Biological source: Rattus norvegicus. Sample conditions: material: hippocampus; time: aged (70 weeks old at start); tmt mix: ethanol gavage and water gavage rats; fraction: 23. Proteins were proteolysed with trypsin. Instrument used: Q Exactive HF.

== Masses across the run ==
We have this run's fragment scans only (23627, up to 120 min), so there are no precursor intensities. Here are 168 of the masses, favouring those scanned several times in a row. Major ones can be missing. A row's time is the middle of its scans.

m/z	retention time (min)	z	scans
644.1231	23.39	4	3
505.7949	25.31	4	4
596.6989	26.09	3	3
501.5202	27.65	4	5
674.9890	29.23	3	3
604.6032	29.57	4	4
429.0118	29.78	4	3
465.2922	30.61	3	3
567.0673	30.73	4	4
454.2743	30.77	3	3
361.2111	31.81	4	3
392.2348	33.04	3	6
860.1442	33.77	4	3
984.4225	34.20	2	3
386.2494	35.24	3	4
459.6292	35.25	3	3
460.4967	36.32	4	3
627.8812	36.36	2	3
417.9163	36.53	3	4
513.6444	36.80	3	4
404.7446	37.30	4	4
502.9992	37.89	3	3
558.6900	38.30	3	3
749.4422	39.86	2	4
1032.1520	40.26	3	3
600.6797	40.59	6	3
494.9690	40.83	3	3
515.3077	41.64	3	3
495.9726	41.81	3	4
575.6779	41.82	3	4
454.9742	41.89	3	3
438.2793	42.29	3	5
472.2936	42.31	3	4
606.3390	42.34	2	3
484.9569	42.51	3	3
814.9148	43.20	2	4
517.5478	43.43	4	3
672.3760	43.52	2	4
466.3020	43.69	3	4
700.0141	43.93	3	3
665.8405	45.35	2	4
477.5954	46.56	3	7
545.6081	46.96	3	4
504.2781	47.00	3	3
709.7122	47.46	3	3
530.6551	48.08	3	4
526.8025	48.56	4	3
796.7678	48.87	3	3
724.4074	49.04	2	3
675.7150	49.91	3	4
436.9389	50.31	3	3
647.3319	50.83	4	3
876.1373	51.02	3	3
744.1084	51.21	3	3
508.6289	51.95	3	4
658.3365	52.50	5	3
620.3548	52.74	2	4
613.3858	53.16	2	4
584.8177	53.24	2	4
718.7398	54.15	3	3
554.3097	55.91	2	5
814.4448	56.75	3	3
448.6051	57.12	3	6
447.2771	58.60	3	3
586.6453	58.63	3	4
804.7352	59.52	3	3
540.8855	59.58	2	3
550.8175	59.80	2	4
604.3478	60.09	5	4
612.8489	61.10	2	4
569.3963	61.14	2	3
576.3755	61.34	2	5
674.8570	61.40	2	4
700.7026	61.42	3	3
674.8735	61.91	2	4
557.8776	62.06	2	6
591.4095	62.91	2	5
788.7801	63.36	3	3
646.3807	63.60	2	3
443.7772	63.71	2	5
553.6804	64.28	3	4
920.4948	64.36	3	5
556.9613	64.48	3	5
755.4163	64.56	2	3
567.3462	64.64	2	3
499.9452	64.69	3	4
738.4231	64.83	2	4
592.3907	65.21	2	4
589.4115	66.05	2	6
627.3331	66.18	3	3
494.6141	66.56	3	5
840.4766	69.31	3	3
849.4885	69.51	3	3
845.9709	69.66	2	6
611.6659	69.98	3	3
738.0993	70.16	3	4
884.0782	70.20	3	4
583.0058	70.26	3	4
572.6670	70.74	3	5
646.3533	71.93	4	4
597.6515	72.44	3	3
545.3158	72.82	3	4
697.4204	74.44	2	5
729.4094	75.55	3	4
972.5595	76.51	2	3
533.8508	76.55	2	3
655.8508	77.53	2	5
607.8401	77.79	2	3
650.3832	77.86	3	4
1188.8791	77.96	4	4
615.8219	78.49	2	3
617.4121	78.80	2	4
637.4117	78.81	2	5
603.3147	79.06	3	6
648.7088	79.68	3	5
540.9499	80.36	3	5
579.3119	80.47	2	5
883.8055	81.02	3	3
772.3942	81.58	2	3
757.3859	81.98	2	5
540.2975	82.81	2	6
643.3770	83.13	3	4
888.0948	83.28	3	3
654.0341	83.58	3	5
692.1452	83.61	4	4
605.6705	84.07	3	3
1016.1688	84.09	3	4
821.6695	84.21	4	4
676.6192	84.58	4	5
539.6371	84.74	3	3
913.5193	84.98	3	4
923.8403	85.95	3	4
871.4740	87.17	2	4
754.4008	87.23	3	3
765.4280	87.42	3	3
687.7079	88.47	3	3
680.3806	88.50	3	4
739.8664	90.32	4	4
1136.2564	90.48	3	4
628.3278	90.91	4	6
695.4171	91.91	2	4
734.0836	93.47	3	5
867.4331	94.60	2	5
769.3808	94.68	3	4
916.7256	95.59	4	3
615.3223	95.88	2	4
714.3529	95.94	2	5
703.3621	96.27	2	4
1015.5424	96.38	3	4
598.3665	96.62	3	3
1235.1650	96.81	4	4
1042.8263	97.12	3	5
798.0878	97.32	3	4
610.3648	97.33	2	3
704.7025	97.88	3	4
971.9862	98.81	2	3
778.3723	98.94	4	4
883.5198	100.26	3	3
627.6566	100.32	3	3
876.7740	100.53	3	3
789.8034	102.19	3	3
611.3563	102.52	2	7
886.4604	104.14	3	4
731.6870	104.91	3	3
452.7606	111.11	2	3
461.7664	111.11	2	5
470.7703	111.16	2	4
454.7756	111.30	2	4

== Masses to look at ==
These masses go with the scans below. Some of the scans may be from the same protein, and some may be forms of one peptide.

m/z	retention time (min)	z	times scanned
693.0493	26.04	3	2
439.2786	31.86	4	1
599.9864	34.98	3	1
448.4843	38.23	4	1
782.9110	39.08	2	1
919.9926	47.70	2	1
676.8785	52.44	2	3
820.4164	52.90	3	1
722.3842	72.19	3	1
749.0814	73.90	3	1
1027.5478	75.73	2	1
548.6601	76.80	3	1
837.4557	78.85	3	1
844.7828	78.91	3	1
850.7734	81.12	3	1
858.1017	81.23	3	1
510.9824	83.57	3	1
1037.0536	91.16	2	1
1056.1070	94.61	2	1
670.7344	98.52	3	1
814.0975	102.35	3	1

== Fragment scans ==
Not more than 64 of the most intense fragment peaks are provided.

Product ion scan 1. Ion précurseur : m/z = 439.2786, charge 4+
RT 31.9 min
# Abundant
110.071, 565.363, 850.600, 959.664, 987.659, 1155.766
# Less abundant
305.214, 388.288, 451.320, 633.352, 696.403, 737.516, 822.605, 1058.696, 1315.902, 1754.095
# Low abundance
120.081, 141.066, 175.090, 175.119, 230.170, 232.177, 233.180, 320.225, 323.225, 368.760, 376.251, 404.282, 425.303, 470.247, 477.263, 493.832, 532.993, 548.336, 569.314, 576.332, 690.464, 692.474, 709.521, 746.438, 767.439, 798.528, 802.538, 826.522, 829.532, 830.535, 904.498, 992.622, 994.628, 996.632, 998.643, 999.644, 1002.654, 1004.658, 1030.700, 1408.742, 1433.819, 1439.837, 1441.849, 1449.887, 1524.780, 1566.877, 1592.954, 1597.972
Peak identities:
ion	m/z
b2	850.600
immonium H	110.071
b3	987.659
a3	959.664
y2	565.363
b1	737.516
y1	451.320
intact tag	305.214
b4	1058.696
y3	696.403
a2	822.605
parent	1754.095
y4	767.439
a4	1030.700
y2-NH3	548.336
y5	904.498
a1	709.521
Sequences that fit:
1. (tmtpro)-K(tmtpro)LHAMNK(tmtpro) - firm, 99%

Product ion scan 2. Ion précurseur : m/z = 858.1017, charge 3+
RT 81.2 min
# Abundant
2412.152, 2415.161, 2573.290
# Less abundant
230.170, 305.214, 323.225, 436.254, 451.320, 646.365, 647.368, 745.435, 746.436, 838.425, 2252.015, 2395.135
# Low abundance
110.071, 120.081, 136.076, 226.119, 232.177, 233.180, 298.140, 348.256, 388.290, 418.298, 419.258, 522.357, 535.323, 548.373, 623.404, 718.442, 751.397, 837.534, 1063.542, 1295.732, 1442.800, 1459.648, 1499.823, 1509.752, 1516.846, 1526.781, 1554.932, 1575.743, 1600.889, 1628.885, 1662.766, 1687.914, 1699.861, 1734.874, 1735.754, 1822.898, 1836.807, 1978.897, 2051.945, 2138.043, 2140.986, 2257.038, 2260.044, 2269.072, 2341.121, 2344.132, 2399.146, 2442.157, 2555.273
Peak identities:
ion	m/z
y1	451.320
intact tag	305.214
b1	436.254
b5	838.425
immonium F	120.081
b4	751.397
y12	1734.874
b2	535.323
y2	522.357
y3	623.404
b12	1735.754
b13	1836.807
y10	1509.752
b10	1459.648
b7	1063.542
y5	837.534
Sequences that fit:
1. (tmtpro)-MVSESPQMNEFETLTAK(tmtpro), carrying a sodium ion in place of a proton (+21.982 Da) at an undetermined site - good, 90%

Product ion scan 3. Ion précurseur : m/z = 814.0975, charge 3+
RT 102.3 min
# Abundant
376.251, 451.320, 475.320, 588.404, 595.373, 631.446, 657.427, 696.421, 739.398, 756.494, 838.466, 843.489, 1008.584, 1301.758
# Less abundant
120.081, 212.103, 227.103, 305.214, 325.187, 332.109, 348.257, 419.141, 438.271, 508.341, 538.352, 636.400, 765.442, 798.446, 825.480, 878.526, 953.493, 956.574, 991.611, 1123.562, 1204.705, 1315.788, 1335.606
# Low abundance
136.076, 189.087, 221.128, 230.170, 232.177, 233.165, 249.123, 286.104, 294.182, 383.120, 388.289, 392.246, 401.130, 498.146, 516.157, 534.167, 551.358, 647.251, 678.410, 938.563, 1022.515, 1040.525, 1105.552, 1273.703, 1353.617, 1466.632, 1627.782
Peak identities:
ion	m/z
b3	588.404
y3	595.373
b2	475.320
y4	696.421
y5	843.489
b1	376.251
b5	838.466
y1	451.320
b4	739.398
y2	538.352
immonium F	120.081
internal TDD	332.109
b8-H2O	1123.562
b6	953.493
internal DSTD	419.141
y5-H2O	825.480
a1	348.257
y6	956.574
intact tag	305.214
b7	1040.525
b7-H2O	1022.515
y4-H2O	678.410
b10-H2O	1353.617
internal FT	249.123
internal FT-CO	221.128
internal ST	189.087
y6-H2O	938.563
Sequences that fit:
1. (tmtpro)-AVLC(triox)VDSTDDLLFTGSK(tmtpro) - good, 90%

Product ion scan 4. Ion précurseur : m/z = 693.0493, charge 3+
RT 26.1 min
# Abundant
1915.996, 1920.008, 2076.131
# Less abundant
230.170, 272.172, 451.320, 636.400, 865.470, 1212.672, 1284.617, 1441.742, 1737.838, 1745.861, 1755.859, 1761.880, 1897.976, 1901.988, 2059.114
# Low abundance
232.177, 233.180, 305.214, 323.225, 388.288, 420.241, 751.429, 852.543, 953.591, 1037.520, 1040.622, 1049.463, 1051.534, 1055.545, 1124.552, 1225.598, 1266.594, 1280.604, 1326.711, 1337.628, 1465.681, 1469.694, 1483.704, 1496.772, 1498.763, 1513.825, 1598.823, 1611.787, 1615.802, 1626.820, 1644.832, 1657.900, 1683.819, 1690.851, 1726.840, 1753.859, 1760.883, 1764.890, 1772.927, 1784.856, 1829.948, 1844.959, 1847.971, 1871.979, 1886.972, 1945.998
Peak identities:
ion	m/z
y3	636.400
b8	1441.742
b6	1212.672
y5	865.470
y1	451.320
b1	420.241
b10	1626.820
b9	1498.763
y10	1657.900
intact tag	305.214
y7	1037.520
y8	1124.552
y9	1225.598
y4	751.429
a10	1598.823
b7	1326.711
b4	1040.622
b2	852.543
b3	953.591
Sequences that fit:
1. (tmtpro)-DK(tmtpro)TSGDNDGQK(tmtpro) - firm, 99%

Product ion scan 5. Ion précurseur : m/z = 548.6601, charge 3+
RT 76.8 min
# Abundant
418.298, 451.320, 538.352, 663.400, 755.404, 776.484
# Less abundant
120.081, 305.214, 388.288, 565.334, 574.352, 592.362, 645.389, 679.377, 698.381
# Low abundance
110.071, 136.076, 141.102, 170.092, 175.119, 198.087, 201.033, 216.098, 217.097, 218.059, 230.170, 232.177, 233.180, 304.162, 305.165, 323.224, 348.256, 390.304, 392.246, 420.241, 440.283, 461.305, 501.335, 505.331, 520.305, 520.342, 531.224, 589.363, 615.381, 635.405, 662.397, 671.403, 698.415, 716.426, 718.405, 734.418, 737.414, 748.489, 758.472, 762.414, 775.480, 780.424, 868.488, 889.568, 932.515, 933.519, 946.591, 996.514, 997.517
Peak identities:
ion	m/z
b4	663.400
b5	776.484
y2	538.352
y4	755.404
y1	451.320
b3	592.362
b4-H2O	645.389
b3-H2O	574.352
y3	698.381
intact tag	305.214
a5	748.489
a4	635.405
y2-H2O	520.342
b2	505.331
y5	868.488
b6	889.568
b1	392.246
b7	946.591
b5-H2O	758.472
internal GC(cam)	218.059
Sequences that fit:
1. (tmtpro)-SLSALLGC(cam)SK(tmtpro) - firm, 99%

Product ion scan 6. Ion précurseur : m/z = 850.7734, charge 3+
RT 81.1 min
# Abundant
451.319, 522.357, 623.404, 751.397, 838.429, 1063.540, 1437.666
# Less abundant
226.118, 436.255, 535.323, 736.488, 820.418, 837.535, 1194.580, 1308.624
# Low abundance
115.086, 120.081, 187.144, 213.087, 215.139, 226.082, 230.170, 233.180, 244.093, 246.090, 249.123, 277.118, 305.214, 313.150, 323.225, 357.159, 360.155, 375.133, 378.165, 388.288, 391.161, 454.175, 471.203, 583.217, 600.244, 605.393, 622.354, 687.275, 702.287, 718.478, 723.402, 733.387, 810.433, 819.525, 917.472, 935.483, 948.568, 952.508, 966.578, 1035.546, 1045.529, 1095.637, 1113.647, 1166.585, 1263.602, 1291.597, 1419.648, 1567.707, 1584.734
Against scan 2, this peptide measures about 21.98 Da lighter. Shared peaks include scan 2's b2, b4, b5, b7, y1, y2, y3 and y5. Moved by the same mass: that scan's b10 to 1437.666.
Peak identities:
ion	m/z
b5	838.429
y3	623.404
b10	1437.666
b7	1063.540
y1	451.319
y2	522.357
b4	751.397
b8	1194.580
b5-H2O	820.418
internal PQ	226.118
y5	837.535
b2	535.323
y4	736.488
b9	1308.624
b1	436.255
y6	966.578
internal PQMNE	600.244
immonium F	120.081
b3	622.354
y7	1113.647
internal NE	244.093
a5	810.433
b10-H2O	1419.648
a7	1035.546
internal PQMN	471.203
b7-H2O	1045.529
internal MNE	375.133
internal FET-H2O	360.155
b4-H2O	733.387
internal EF	277.118
intact tag	305.214
y5-H2O	819.525
internal NEF	391.161
a8	1166.585
a4	723.402
y6-H2O	948.568
b9-NH3	1291.597
internal MN	246.090
internal PQM	357.159
internal NE-H2O	226.082
b6	935.483
internal FET	378.165
y4-H2O	718.478
internal EF-CO	249.123
b6-H2O	917.472
b11-NH3	1567.707
internal TL-CO	187.144
y3-H2O	605.393
b11	1584.734
internal TL	215.139
internal SPQ	313.150
y7-H2O	1095.637
Sequences that fit:
1. (tmtpro)-MVSESPQMNEFETLTAK(tmtpro) - firm, 99%

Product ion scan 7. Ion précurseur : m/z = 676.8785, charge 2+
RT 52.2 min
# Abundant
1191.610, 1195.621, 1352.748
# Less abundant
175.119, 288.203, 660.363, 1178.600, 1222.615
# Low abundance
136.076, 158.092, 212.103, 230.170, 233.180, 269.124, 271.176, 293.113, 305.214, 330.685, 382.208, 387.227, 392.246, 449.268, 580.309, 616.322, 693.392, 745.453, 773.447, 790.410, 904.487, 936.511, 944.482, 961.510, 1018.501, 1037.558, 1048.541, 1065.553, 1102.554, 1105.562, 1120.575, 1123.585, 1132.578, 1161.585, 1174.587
Peak identities:
ion	m/z
parent	1352.748
y2	288.203
y1	175.119
b4	660.363
b5	773.447
b7	1065.553
y8	961.510
immonium Y	136.076
b6	936.511
y7	904.487
a5	745.453
b1	392.246
b2	449.268
y1-NH3	158.092
y6-NH3	790.410
y2-NH3	271.176
y4	580.309
intact tag	305.214
y5	693.392
internal GPNI	382.208
internal GPN	269.124
y8-NH3	944.482
a7	1037.558
Sequences that fit:
1. (tmtpro)-SGPNIYELR - firm, 99%

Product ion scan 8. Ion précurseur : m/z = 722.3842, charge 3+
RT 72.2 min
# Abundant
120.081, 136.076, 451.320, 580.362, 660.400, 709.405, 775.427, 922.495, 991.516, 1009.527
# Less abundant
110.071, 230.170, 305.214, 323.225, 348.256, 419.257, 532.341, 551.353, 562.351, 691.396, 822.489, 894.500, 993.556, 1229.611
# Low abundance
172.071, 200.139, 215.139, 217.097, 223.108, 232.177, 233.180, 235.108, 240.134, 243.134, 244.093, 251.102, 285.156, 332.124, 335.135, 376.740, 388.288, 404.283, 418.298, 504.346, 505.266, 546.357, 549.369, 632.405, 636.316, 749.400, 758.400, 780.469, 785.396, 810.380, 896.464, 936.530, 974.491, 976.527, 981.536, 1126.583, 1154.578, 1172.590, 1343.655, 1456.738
Peak identities:
ion	m/z
b4	775.427
y1	451.320
immonium Y	136.076
y2	580.362
y3	709.405
immonium F	120.081
b6-H2O	991.516
b6	1009.527
b3	660.400
b5	922.495
b1	419.257
b2	532.341
intact tag	305.214
y2-H2O	562.351
y4	822.489
y6	993.556
y3-H2O	691.396
b8	1229.611
a5	894.500
b4-NH3	758.400
b10	1456.738
internal SY-CO	223.108
b9	1343.655
internal YGN	335.135
y6-NH3	976.527
b7-H2O	1154.578
internal FS	235.108
y5	936.530
b7	1172.590
a6	981.536
internal GN	172.071
a2	504.346
internal SY	251.102
internal LE	243.134
internal GNL	285.156
internal FS-H2O	217.097
internal QD	244.093
a3	632.405
internal LE-CO	215.139
Sequences that fit:
1. (tmtpro)-NLQDFSYGNLEEK(tmtpro) - firm, 99%

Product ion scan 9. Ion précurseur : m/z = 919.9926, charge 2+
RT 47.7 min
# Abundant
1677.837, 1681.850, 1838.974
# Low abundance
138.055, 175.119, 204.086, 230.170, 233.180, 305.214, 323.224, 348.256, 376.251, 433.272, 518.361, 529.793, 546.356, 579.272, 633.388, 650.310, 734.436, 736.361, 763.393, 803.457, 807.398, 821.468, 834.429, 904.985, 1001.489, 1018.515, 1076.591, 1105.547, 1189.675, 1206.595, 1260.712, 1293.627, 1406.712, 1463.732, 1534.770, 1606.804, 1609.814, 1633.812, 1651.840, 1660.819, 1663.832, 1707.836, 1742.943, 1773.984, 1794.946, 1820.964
Peak identities:
ion	m/z
parent	1838.974
y15	1463.732
y10	1018.515
y13	1293.627
b1	376.251
b6	821.468
y1	175.119
y11	1105.547
b3	546.356
y12	1206.595
b2	433.272
b4	633.388
b9	1076.591
b5	734.436
y14	1406.712
a1	348.256
intact tag	305.214
b10	1189.675
y6	650.310
a3	518.361
b6-H2O	803.457
b11	1260.712
y7	763.393
y5	579.272
y8	834.429
y10-NH3	1001.489
Sequences that fit:
1. (tmtpro)-AGLSTSPSAIASTSER - firm, 99%

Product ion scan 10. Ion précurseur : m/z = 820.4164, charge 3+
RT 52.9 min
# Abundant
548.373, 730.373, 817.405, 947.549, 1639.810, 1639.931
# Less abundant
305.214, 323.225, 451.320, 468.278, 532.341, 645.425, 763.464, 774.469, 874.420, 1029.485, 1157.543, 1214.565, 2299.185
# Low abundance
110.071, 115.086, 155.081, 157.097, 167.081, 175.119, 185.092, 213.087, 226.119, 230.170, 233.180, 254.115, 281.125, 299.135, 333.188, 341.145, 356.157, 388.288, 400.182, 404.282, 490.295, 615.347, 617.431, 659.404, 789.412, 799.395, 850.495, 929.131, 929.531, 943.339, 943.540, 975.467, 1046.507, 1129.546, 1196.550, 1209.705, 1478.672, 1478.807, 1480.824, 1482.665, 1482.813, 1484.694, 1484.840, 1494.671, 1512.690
Peak identities:
ion	m/z
y2	548.373
b4	817.405
y6	947.549
b3	730.373
b8	1214.565
b6	1029.485
b7	1157.543
y1	451.320
b1	468.278
y4	763.464
intact tag	305.214
internal PDQ	341.145
y5	850.495
b8-H2O	1196.550
b2	615.347
internal QP	226.119
y3-NH3	659.404
b4-H2O	799.395
internal SP	185.092
b11	1512.690
internal SP-CO	157.097
internal PSSQ	400.182
internal PSN	299.135
y6-H2O	929.531
a7	1129.546
internal GPSN	356.157
a4	789.412
internal GP	155.081
b11-H2O	1494.671
internal PD	213.087
internal PSN-H2O	281.125
a11	1484.694
internal SP-H2O	167.081
Sequences that fit:
1. (tmtpro)-YFDSPDQGPSNPSSQPK(tmtpro) - firm, 99%

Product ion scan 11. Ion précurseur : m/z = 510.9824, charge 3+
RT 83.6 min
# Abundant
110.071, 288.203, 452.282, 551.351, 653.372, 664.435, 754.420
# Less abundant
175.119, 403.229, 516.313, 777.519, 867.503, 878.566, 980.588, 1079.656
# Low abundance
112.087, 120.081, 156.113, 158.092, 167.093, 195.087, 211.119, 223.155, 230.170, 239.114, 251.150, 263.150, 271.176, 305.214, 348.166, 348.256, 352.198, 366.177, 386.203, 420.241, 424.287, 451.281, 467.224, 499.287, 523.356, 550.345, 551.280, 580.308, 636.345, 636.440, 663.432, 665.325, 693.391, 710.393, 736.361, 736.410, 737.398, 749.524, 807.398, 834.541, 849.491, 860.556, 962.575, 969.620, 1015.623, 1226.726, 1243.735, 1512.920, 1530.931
Peak identities:
ion	m/z
y2	288.203
b2	551.351
b3	664.435
y6	754.420
y5	653.372
immonium H	110.071
b1	452.282
y7	867.503
y4	516.313
b4	777.519
y1	175.119
y8	980.588
y3	403.229
b5	878.566
y9	1079.656
b5-H2O	860.556
immonium F	120.081
internal TH	239.114
a2	523.356
internal HLD	366.177
a1	424.287
a3	636.440
y2-NH3	271.176
internal HL	251.150
intact tag	305.214
internal LTH	352.198
internal THLD	467.224
b8	1243.735
y6-H2O	736.410
internal HL-CO	223.155
y7-H2O	849.491
y1-NH3	158.092
y5-NH3	636.345
y8-H2O	962.575
parent	1530.931
y6-NH3	737.398
internal TH-CO	211.119
a4	749.524
y4-NH3	499.287
y3-NH3	386.203
b6	1015.623
immonium R-NH3	112.087
Sequences that fit:
1. (tmtpro)-FVLLTHLDLR - firm, 99%

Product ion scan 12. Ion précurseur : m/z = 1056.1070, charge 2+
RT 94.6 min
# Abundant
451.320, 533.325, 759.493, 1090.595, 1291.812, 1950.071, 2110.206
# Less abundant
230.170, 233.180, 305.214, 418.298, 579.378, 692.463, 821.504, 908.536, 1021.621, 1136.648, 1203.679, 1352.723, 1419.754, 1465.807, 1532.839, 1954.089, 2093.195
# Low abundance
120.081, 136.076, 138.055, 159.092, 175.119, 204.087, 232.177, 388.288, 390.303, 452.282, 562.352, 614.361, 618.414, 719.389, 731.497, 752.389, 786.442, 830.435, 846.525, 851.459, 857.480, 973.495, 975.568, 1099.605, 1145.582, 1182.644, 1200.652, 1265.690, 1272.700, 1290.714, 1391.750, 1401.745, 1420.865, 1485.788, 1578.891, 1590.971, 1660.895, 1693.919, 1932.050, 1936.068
Peak identities:
ion	m/z
b2	533.325
b7	1090.595
y1	451.320
b4	759.493
y9	1352.723
y5	908.536
y2	579.378
intact tag	305.214
y3	692.463
b10	1419.754
y6	1021.621
b1	418.298
b8	1203.679
y10	1465.807
y7	1136.648
b11	1532.839
y4	821.504
b5	846.525
b6	975.568
y11	1578.891
b10-H2O	1401.745
b9	1290.714
a1	390.303
y12	1693.919
b12	1660.895
y8	1265.690
y2-NH3	562.352
a3	618.414
a4	731.497
b9-H2O	1272.700
a10	1391.750
Sequences that fit:
1. (tmtpro)-LDIISEDISELQK(tmtpro) - firm, 99%

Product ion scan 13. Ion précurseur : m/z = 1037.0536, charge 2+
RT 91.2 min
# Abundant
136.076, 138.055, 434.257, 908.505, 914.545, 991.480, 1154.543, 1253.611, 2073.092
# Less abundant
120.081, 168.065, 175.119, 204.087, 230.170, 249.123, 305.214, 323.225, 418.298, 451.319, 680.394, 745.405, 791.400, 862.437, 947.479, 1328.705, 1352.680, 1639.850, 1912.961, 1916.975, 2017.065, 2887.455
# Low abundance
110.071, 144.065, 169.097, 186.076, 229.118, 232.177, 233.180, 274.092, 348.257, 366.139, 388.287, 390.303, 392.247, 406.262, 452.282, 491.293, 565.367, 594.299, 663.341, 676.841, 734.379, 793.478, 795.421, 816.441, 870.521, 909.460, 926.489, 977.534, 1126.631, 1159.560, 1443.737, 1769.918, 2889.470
Peak identities:
ion	m/z
y8	914.545
parent	2073.092
b1	434.257
immonium F	120.081
y15	1639.850
intact tag	305.214
y12	1328.705
b6	947.479
y1	175.119
b4	745.405
y10	1126.631
b8	1159.560
b5	816.441
a1	406.262
y13	1443.737
Sequences that fit:
1. (tmtpro)-EPVDAMPDPTPFLLAR - good, 90%

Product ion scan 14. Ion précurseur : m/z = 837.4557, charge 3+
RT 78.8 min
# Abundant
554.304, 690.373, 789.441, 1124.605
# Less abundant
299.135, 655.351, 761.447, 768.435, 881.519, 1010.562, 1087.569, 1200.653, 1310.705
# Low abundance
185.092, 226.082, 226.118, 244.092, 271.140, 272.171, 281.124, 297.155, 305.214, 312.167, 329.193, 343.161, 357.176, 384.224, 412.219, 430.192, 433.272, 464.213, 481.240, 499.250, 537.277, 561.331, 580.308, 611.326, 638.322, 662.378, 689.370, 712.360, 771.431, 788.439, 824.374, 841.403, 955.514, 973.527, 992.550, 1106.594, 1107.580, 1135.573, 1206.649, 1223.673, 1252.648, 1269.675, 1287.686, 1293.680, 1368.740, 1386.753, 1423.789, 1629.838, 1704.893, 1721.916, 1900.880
Peak identities:
ion	m/z
b4	789.441
b3	690.373
y10	1124.605
y5	554.304
y7	768.435
y6	655.351
y8	881.519
b8	1200.653
y12	1310.705
y9	1010.562
b7	1087.569
a4	761.447
internal PSN	299.135
y11	1223.673
b12	1629.838
b1	433.272
b2	561.331
internal PSN-H2O	281.124
internal PSNL	412.219
b9	1287.686
internal NE	244.092
y5-NH3	537.277
b9-H2O	1269.675
b6	973.527
y16	1721.916
a3	662.378
y12-NH3	1293.680
y10-NH3	1107.580
y3	329.193
internal PSNLS	499.250
internal QEV	357.176
y9-H2O	992.550
y13	1423.789
b10-H2O	1368.740
internal NE-H2O	226.082
y16-NH3	1704.893
b10	1386.753
internal SVNE	430.192
internal VNE	343.161
y3-NH3	312.167
internal PS	185.092
y11-NH3	1206.649
y6-NH3	638.322
y10-H2O	1106.594
intact tag	305.214
b4-H2O	771.431
b6-H2O	955.514
y2	272.171
internal PQ	226.118
Sequences that fit:
1. (tmtpro)-QQEVPSNLSVNELLTPQGPR - firm, 99%

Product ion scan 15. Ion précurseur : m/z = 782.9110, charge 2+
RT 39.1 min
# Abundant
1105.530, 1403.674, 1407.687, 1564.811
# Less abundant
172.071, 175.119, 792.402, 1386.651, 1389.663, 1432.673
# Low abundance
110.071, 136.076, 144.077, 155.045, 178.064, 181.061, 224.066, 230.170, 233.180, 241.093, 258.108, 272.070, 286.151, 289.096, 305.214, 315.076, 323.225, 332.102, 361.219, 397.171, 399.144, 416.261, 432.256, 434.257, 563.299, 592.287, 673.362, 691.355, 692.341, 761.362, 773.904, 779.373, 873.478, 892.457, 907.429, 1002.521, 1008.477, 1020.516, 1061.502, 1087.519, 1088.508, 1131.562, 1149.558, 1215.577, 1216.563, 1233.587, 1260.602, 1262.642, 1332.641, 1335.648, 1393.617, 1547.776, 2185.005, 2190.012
Peak identities:
ion	m/z
parent	1564.811
y1	175.119
y9	1131.562
b7	1149.558
y7	873.478
b4	779.373
y8	1002.521
b5	892.457
y3	416.261
b3	692.341
b6	1020.516
parent-H2O(2+)	773.904
b1	434.257
y2-NH3	286.151
intact tag	305.214
b8	1262.642
b2	563.299
b4-H2O	761.362
y5	673.362
Sequences that fit:
1. (tmtpro)-EEESIQEIQR - good, 90%

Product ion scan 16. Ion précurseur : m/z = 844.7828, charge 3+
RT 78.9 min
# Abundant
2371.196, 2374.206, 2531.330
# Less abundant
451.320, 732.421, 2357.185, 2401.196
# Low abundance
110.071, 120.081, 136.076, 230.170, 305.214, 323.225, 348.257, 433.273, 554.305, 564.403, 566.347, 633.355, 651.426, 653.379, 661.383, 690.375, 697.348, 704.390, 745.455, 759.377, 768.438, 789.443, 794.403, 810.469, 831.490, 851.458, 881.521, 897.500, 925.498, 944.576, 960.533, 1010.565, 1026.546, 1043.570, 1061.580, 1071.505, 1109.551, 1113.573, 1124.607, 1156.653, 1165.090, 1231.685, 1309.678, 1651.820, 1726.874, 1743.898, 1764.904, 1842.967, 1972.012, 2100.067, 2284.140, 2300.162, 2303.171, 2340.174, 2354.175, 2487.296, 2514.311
Peak identities: no assignments
Sequences that fit: no confident match

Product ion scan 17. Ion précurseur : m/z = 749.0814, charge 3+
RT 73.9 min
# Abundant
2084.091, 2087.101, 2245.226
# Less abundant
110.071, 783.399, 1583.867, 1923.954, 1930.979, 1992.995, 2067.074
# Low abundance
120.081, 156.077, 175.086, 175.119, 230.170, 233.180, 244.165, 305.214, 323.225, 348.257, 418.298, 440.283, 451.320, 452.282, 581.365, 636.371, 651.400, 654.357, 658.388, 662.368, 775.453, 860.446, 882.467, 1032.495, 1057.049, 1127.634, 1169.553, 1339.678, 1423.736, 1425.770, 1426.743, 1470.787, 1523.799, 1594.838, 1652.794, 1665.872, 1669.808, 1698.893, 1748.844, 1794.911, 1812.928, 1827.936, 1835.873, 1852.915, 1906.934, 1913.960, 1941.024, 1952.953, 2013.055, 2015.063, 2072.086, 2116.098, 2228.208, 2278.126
Peak identities: no assignments
Sequences that fit: no reliable match

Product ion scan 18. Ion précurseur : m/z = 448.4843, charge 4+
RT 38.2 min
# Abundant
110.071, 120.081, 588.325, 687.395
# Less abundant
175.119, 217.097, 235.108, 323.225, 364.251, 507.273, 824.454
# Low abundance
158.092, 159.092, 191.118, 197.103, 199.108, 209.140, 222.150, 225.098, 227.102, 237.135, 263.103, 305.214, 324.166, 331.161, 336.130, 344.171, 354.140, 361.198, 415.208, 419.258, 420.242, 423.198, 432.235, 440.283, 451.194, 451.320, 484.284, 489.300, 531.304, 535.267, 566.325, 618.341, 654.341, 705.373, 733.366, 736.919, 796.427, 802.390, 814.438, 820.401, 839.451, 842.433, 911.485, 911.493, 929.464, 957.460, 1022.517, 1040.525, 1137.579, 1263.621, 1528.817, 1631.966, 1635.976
Peak identities:
ion	m/z
immonium F	120.081
y5	588.325
immonium H	110.071
y6	687.395
y7	824.454
y1	175.119
y8	911.485
y3	432.235
y10	1137.579
y9	1040.525
internal SH	225.098
y4	531.304
y2-NH3	344.171
immonium W	159.092
intact tag	305.214
internal PESH	451.194
internal SH-CO	197.103
internal PE	227.102
y9-H2O	1022.517
internal HV-CO	209.140
internal PE-CO	199.108
y2	361.198
y3-NH3	415.208
internal HV	237.135
internal ESH-H2O	336.130
b3	654.341
y1-NH3	158.092
internal ESH	354.140
internal SHV	324.166
Sequences that fit:
1. (tmtpro)-FDSPESHVGVAWR - firm, 99%

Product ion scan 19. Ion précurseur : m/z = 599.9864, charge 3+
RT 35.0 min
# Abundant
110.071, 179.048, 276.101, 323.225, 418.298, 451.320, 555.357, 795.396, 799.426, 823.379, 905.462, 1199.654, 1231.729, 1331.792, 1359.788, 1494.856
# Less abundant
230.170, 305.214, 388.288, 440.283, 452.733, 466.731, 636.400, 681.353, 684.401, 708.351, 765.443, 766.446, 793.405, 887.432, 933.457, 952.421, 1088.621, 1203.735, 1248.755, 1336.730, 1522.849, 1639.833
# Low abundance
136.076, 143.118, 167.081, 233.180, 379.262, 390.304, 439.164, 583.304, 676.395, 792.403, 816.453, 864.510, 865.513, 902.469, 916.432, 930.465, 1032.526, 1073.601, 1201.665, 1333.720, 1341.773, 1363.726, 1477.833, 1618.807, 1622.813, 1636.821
Peak identities:
ion	m/z
immonium H	110.071
y2	276.101
b6	1359.788
b5	1231.729
b4	799.426
a6	1331.792
a7	1494.856
b1	418.298
y1	179.048
b2	555.357
intact tag	305.214
b7	1522.849
a5	1203.735
b3	684.401
y3	439.164
immonium Y	136.076
a1	390.304
b6-H2O	1341.773
internal DK(tmtpro)Q	676.395
Sequences that fit:
1. (tmtpro)-IHEDK(tmtpro)QYPC(cam) - firm, 99%

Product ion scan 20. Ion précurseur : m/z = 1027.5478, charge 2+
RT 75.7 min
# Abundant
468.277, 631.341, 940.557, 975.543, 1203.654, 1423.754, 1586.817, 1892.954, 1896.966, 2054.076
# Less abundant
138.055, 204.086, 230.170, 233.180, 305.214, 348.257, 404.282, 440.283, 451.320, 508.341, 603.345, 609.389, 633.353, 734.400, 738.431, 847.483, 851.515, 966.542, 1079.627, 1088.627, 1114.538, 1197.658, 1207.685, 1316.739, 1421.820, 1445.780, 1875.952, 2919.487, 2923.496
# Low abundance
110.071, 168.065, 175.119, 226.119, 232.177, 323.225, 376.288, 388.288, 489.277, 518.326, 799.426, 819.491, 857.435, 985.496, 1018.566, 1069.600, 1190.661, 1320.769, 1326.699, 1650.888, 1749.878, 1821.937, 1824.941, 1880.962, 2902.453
Peak identities:
ion	m/z
y13	1423.754
y9	940.557
b1	468.277
b2	631.341
y14	1586.817
parent	2054.076
b6	1114.538
intact tag	305.214
y11	1197.658
a1	440.283
a2	603.345
y10	1069.600
y5	489.277
b4	857.435
y1	175.119
b5	985.496
y12	1326.699
Sequences that fit:
1. (tmtpro)-YYPEQEPQLLSGIGR - firm, 99%
Another precursor seems to contribute: (tmtpro)-VNDTIQIDLETGK(tmtpro) (2+), giving y1 451.320, y2 508.341, b2 518.326, y3 609.389, b3 633.353, b4 734.400, y4 738.431, b5 847.483, y5 851.515, y6 966.542, b6 975.543, y7 1079.627, b7 1088.627, b8 1203.654, y8 1207.685, b9 1316.739, y9 1320.769, y10 1421.820, b10 1445.780, y12 1650.888

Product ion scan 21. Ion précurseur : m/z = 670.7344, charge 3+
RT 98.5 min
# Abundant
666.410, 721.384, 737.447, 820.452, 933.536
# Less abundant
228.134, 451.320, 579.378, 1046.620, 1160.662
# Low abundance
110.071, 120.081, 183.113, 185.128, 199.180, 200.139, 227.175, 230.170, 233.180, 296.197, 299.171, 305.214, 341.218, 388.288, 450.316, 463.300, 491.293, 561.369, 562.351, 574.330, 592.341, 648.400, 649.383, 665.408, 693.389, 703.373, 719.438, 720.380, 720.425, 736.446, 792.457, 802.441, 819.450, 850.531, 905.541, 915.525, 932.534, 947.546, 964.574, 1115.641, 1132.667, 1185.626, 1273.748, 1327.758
Peak identities:
ion	m/z
b4	820.452
b5	933.536
b3	721.384
y3	666.410
y4	737.447
y1	451.320
b6	1046.620
b7	1160.662
y2	579.378
internal LN	228.134
y2-NH3	562.351
b8	1273.748
internal LN-CO	200.139
a4	792.457
b3-H2O	703.373
b1	491.293
y6	964.574
internal LLN	341.218
intact tag	305.214
y4-H2O	719.438
y5	850.531
b2	592.341
y3-NH3	649.383
b5-H2O	915.525
y2-H2O	561.369
a5	905.541
internal LL	227.175
internal LL-CO	199.180
y3-H2O	648.400
a3	693.389
b4-H2O	802.441
a7	1132.667
b2-H2O	574.330
internal NIA	299.171
y4-NH3	720.425
y6-NH3	947.546
b9-NH3	1327.758
internal IA	185.128
a1	463.300
Sequences that fit:
1. (tmtpro)-WTEVLLNIASQK(tmtpro) - firm, 99%

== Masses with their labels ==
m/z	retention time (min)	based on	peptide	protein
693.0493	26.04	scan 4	(tmtpro)-DK(tmtpro)TSGDNDGQK(tmtpro)	Pcp4
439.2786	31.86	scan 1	(tmtpro)-K(tmtpro)LHAMNK(tmtpro)	Kif21a
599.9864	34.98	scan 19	(tmtpro)-IHEDK(tmtpro)QYPC(cam)	Nipsnap2
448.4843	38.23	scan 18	(tmtpro)-FDSPESHVGVAWR	Cbs
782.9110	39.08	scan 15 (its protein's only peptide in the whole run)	(tmtpro)-EEESIQEIQR	Dpf3 (rests on one peptide)
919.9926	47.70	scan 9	(tmtpro)-AGLSTSPSAIASTSER	Herc1
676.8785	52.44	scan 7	(tmtpro)-SGPNIYELR	Nipsnap2
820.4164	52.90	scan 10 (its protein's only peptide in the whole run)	(tmtpro)-YFDSPDQGPSNPSSQPK(tmtpro)	Zdbf2 (rests on one peptide)
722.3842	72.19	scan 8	(tmtpro)-NLQDFSYGNLEEK(tmtpro)	Slitrk2
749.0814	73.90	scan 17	unassigned	-
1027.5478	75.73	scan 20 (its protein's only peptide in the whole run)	(tmtpro)-YYPEQEPQLLSGIGR	Trappc12 (rests on one peptide)
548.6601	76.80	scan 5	(tmtpro)-SLSALLGC(cam)SK(tmtpro)	Herc1
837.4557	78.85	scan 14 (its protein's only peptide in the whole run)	(tmtpro)-QQEVPSNLSVNELLTPQGPR	Araf (rests on one peptide)
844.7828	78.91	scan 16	unassigned	-
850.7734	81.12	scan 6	(tmtpro)-MVSESPQMNEFETLTAK(tmtpro)	Kif21a
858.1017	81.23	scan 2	(tmtpro)-MVSESPQMNEFETLTAK(tmtpro) + a sodium ion in place of a proton (+21.982 Da) (site open)	Kif21a
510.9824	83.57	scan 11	(tmtpro)-FVLLTHLDLR	Slitrk2
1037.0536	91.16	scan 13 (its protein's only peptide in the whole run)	(tmtpro)-EPVDAMPDPTPFLLAR	Ccdc92 (rests on one peptide)
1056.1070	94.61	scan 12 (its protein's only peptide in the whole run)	(tmtpro)-LDIISEDISELQK(tmtpro)	Nup54 (rests on one peptide)
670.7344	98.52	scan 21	(tmtpro)-WTEVLLNIASQK(tmtpro)	Herc1
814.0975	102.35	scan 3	(tmtpro)-AVLC(triox)VDSTDDLLFTGSK(tmtpro)	Kif21a

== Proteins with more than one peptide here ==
- Scans 1, 2, 3 and 6: 3 peptides of Kinesin-like protein KIF21A (Kif21a, D3ZCG2). These scans cover residues 253-269, 726-732 and 1347-1363 of its 1672 residues.
- Scans 5, 9 and 21: 3 peptides of HECT and RLD domain containing E3 ubiquitin protein ligase family member 1 (Herc1, A0A0G2JTT6). These scans cover residues 1927-1938, 2516-2525 and 3224-3239 of its 4869 residues.
- Scans 7 and 19: 2 peptides of Glioblastoma amplified sequence (Nipsnap2, Q5RK08). These scans cover residues 95-103 and 177-185 of its 281 residues.
- Scans 8 and 11: 2 peptides of SLIT and NTRK-like family, member 2 (Slitrk2, D3ZK41). These scans cover residues 180-189 and 715-727 of its 846 residues.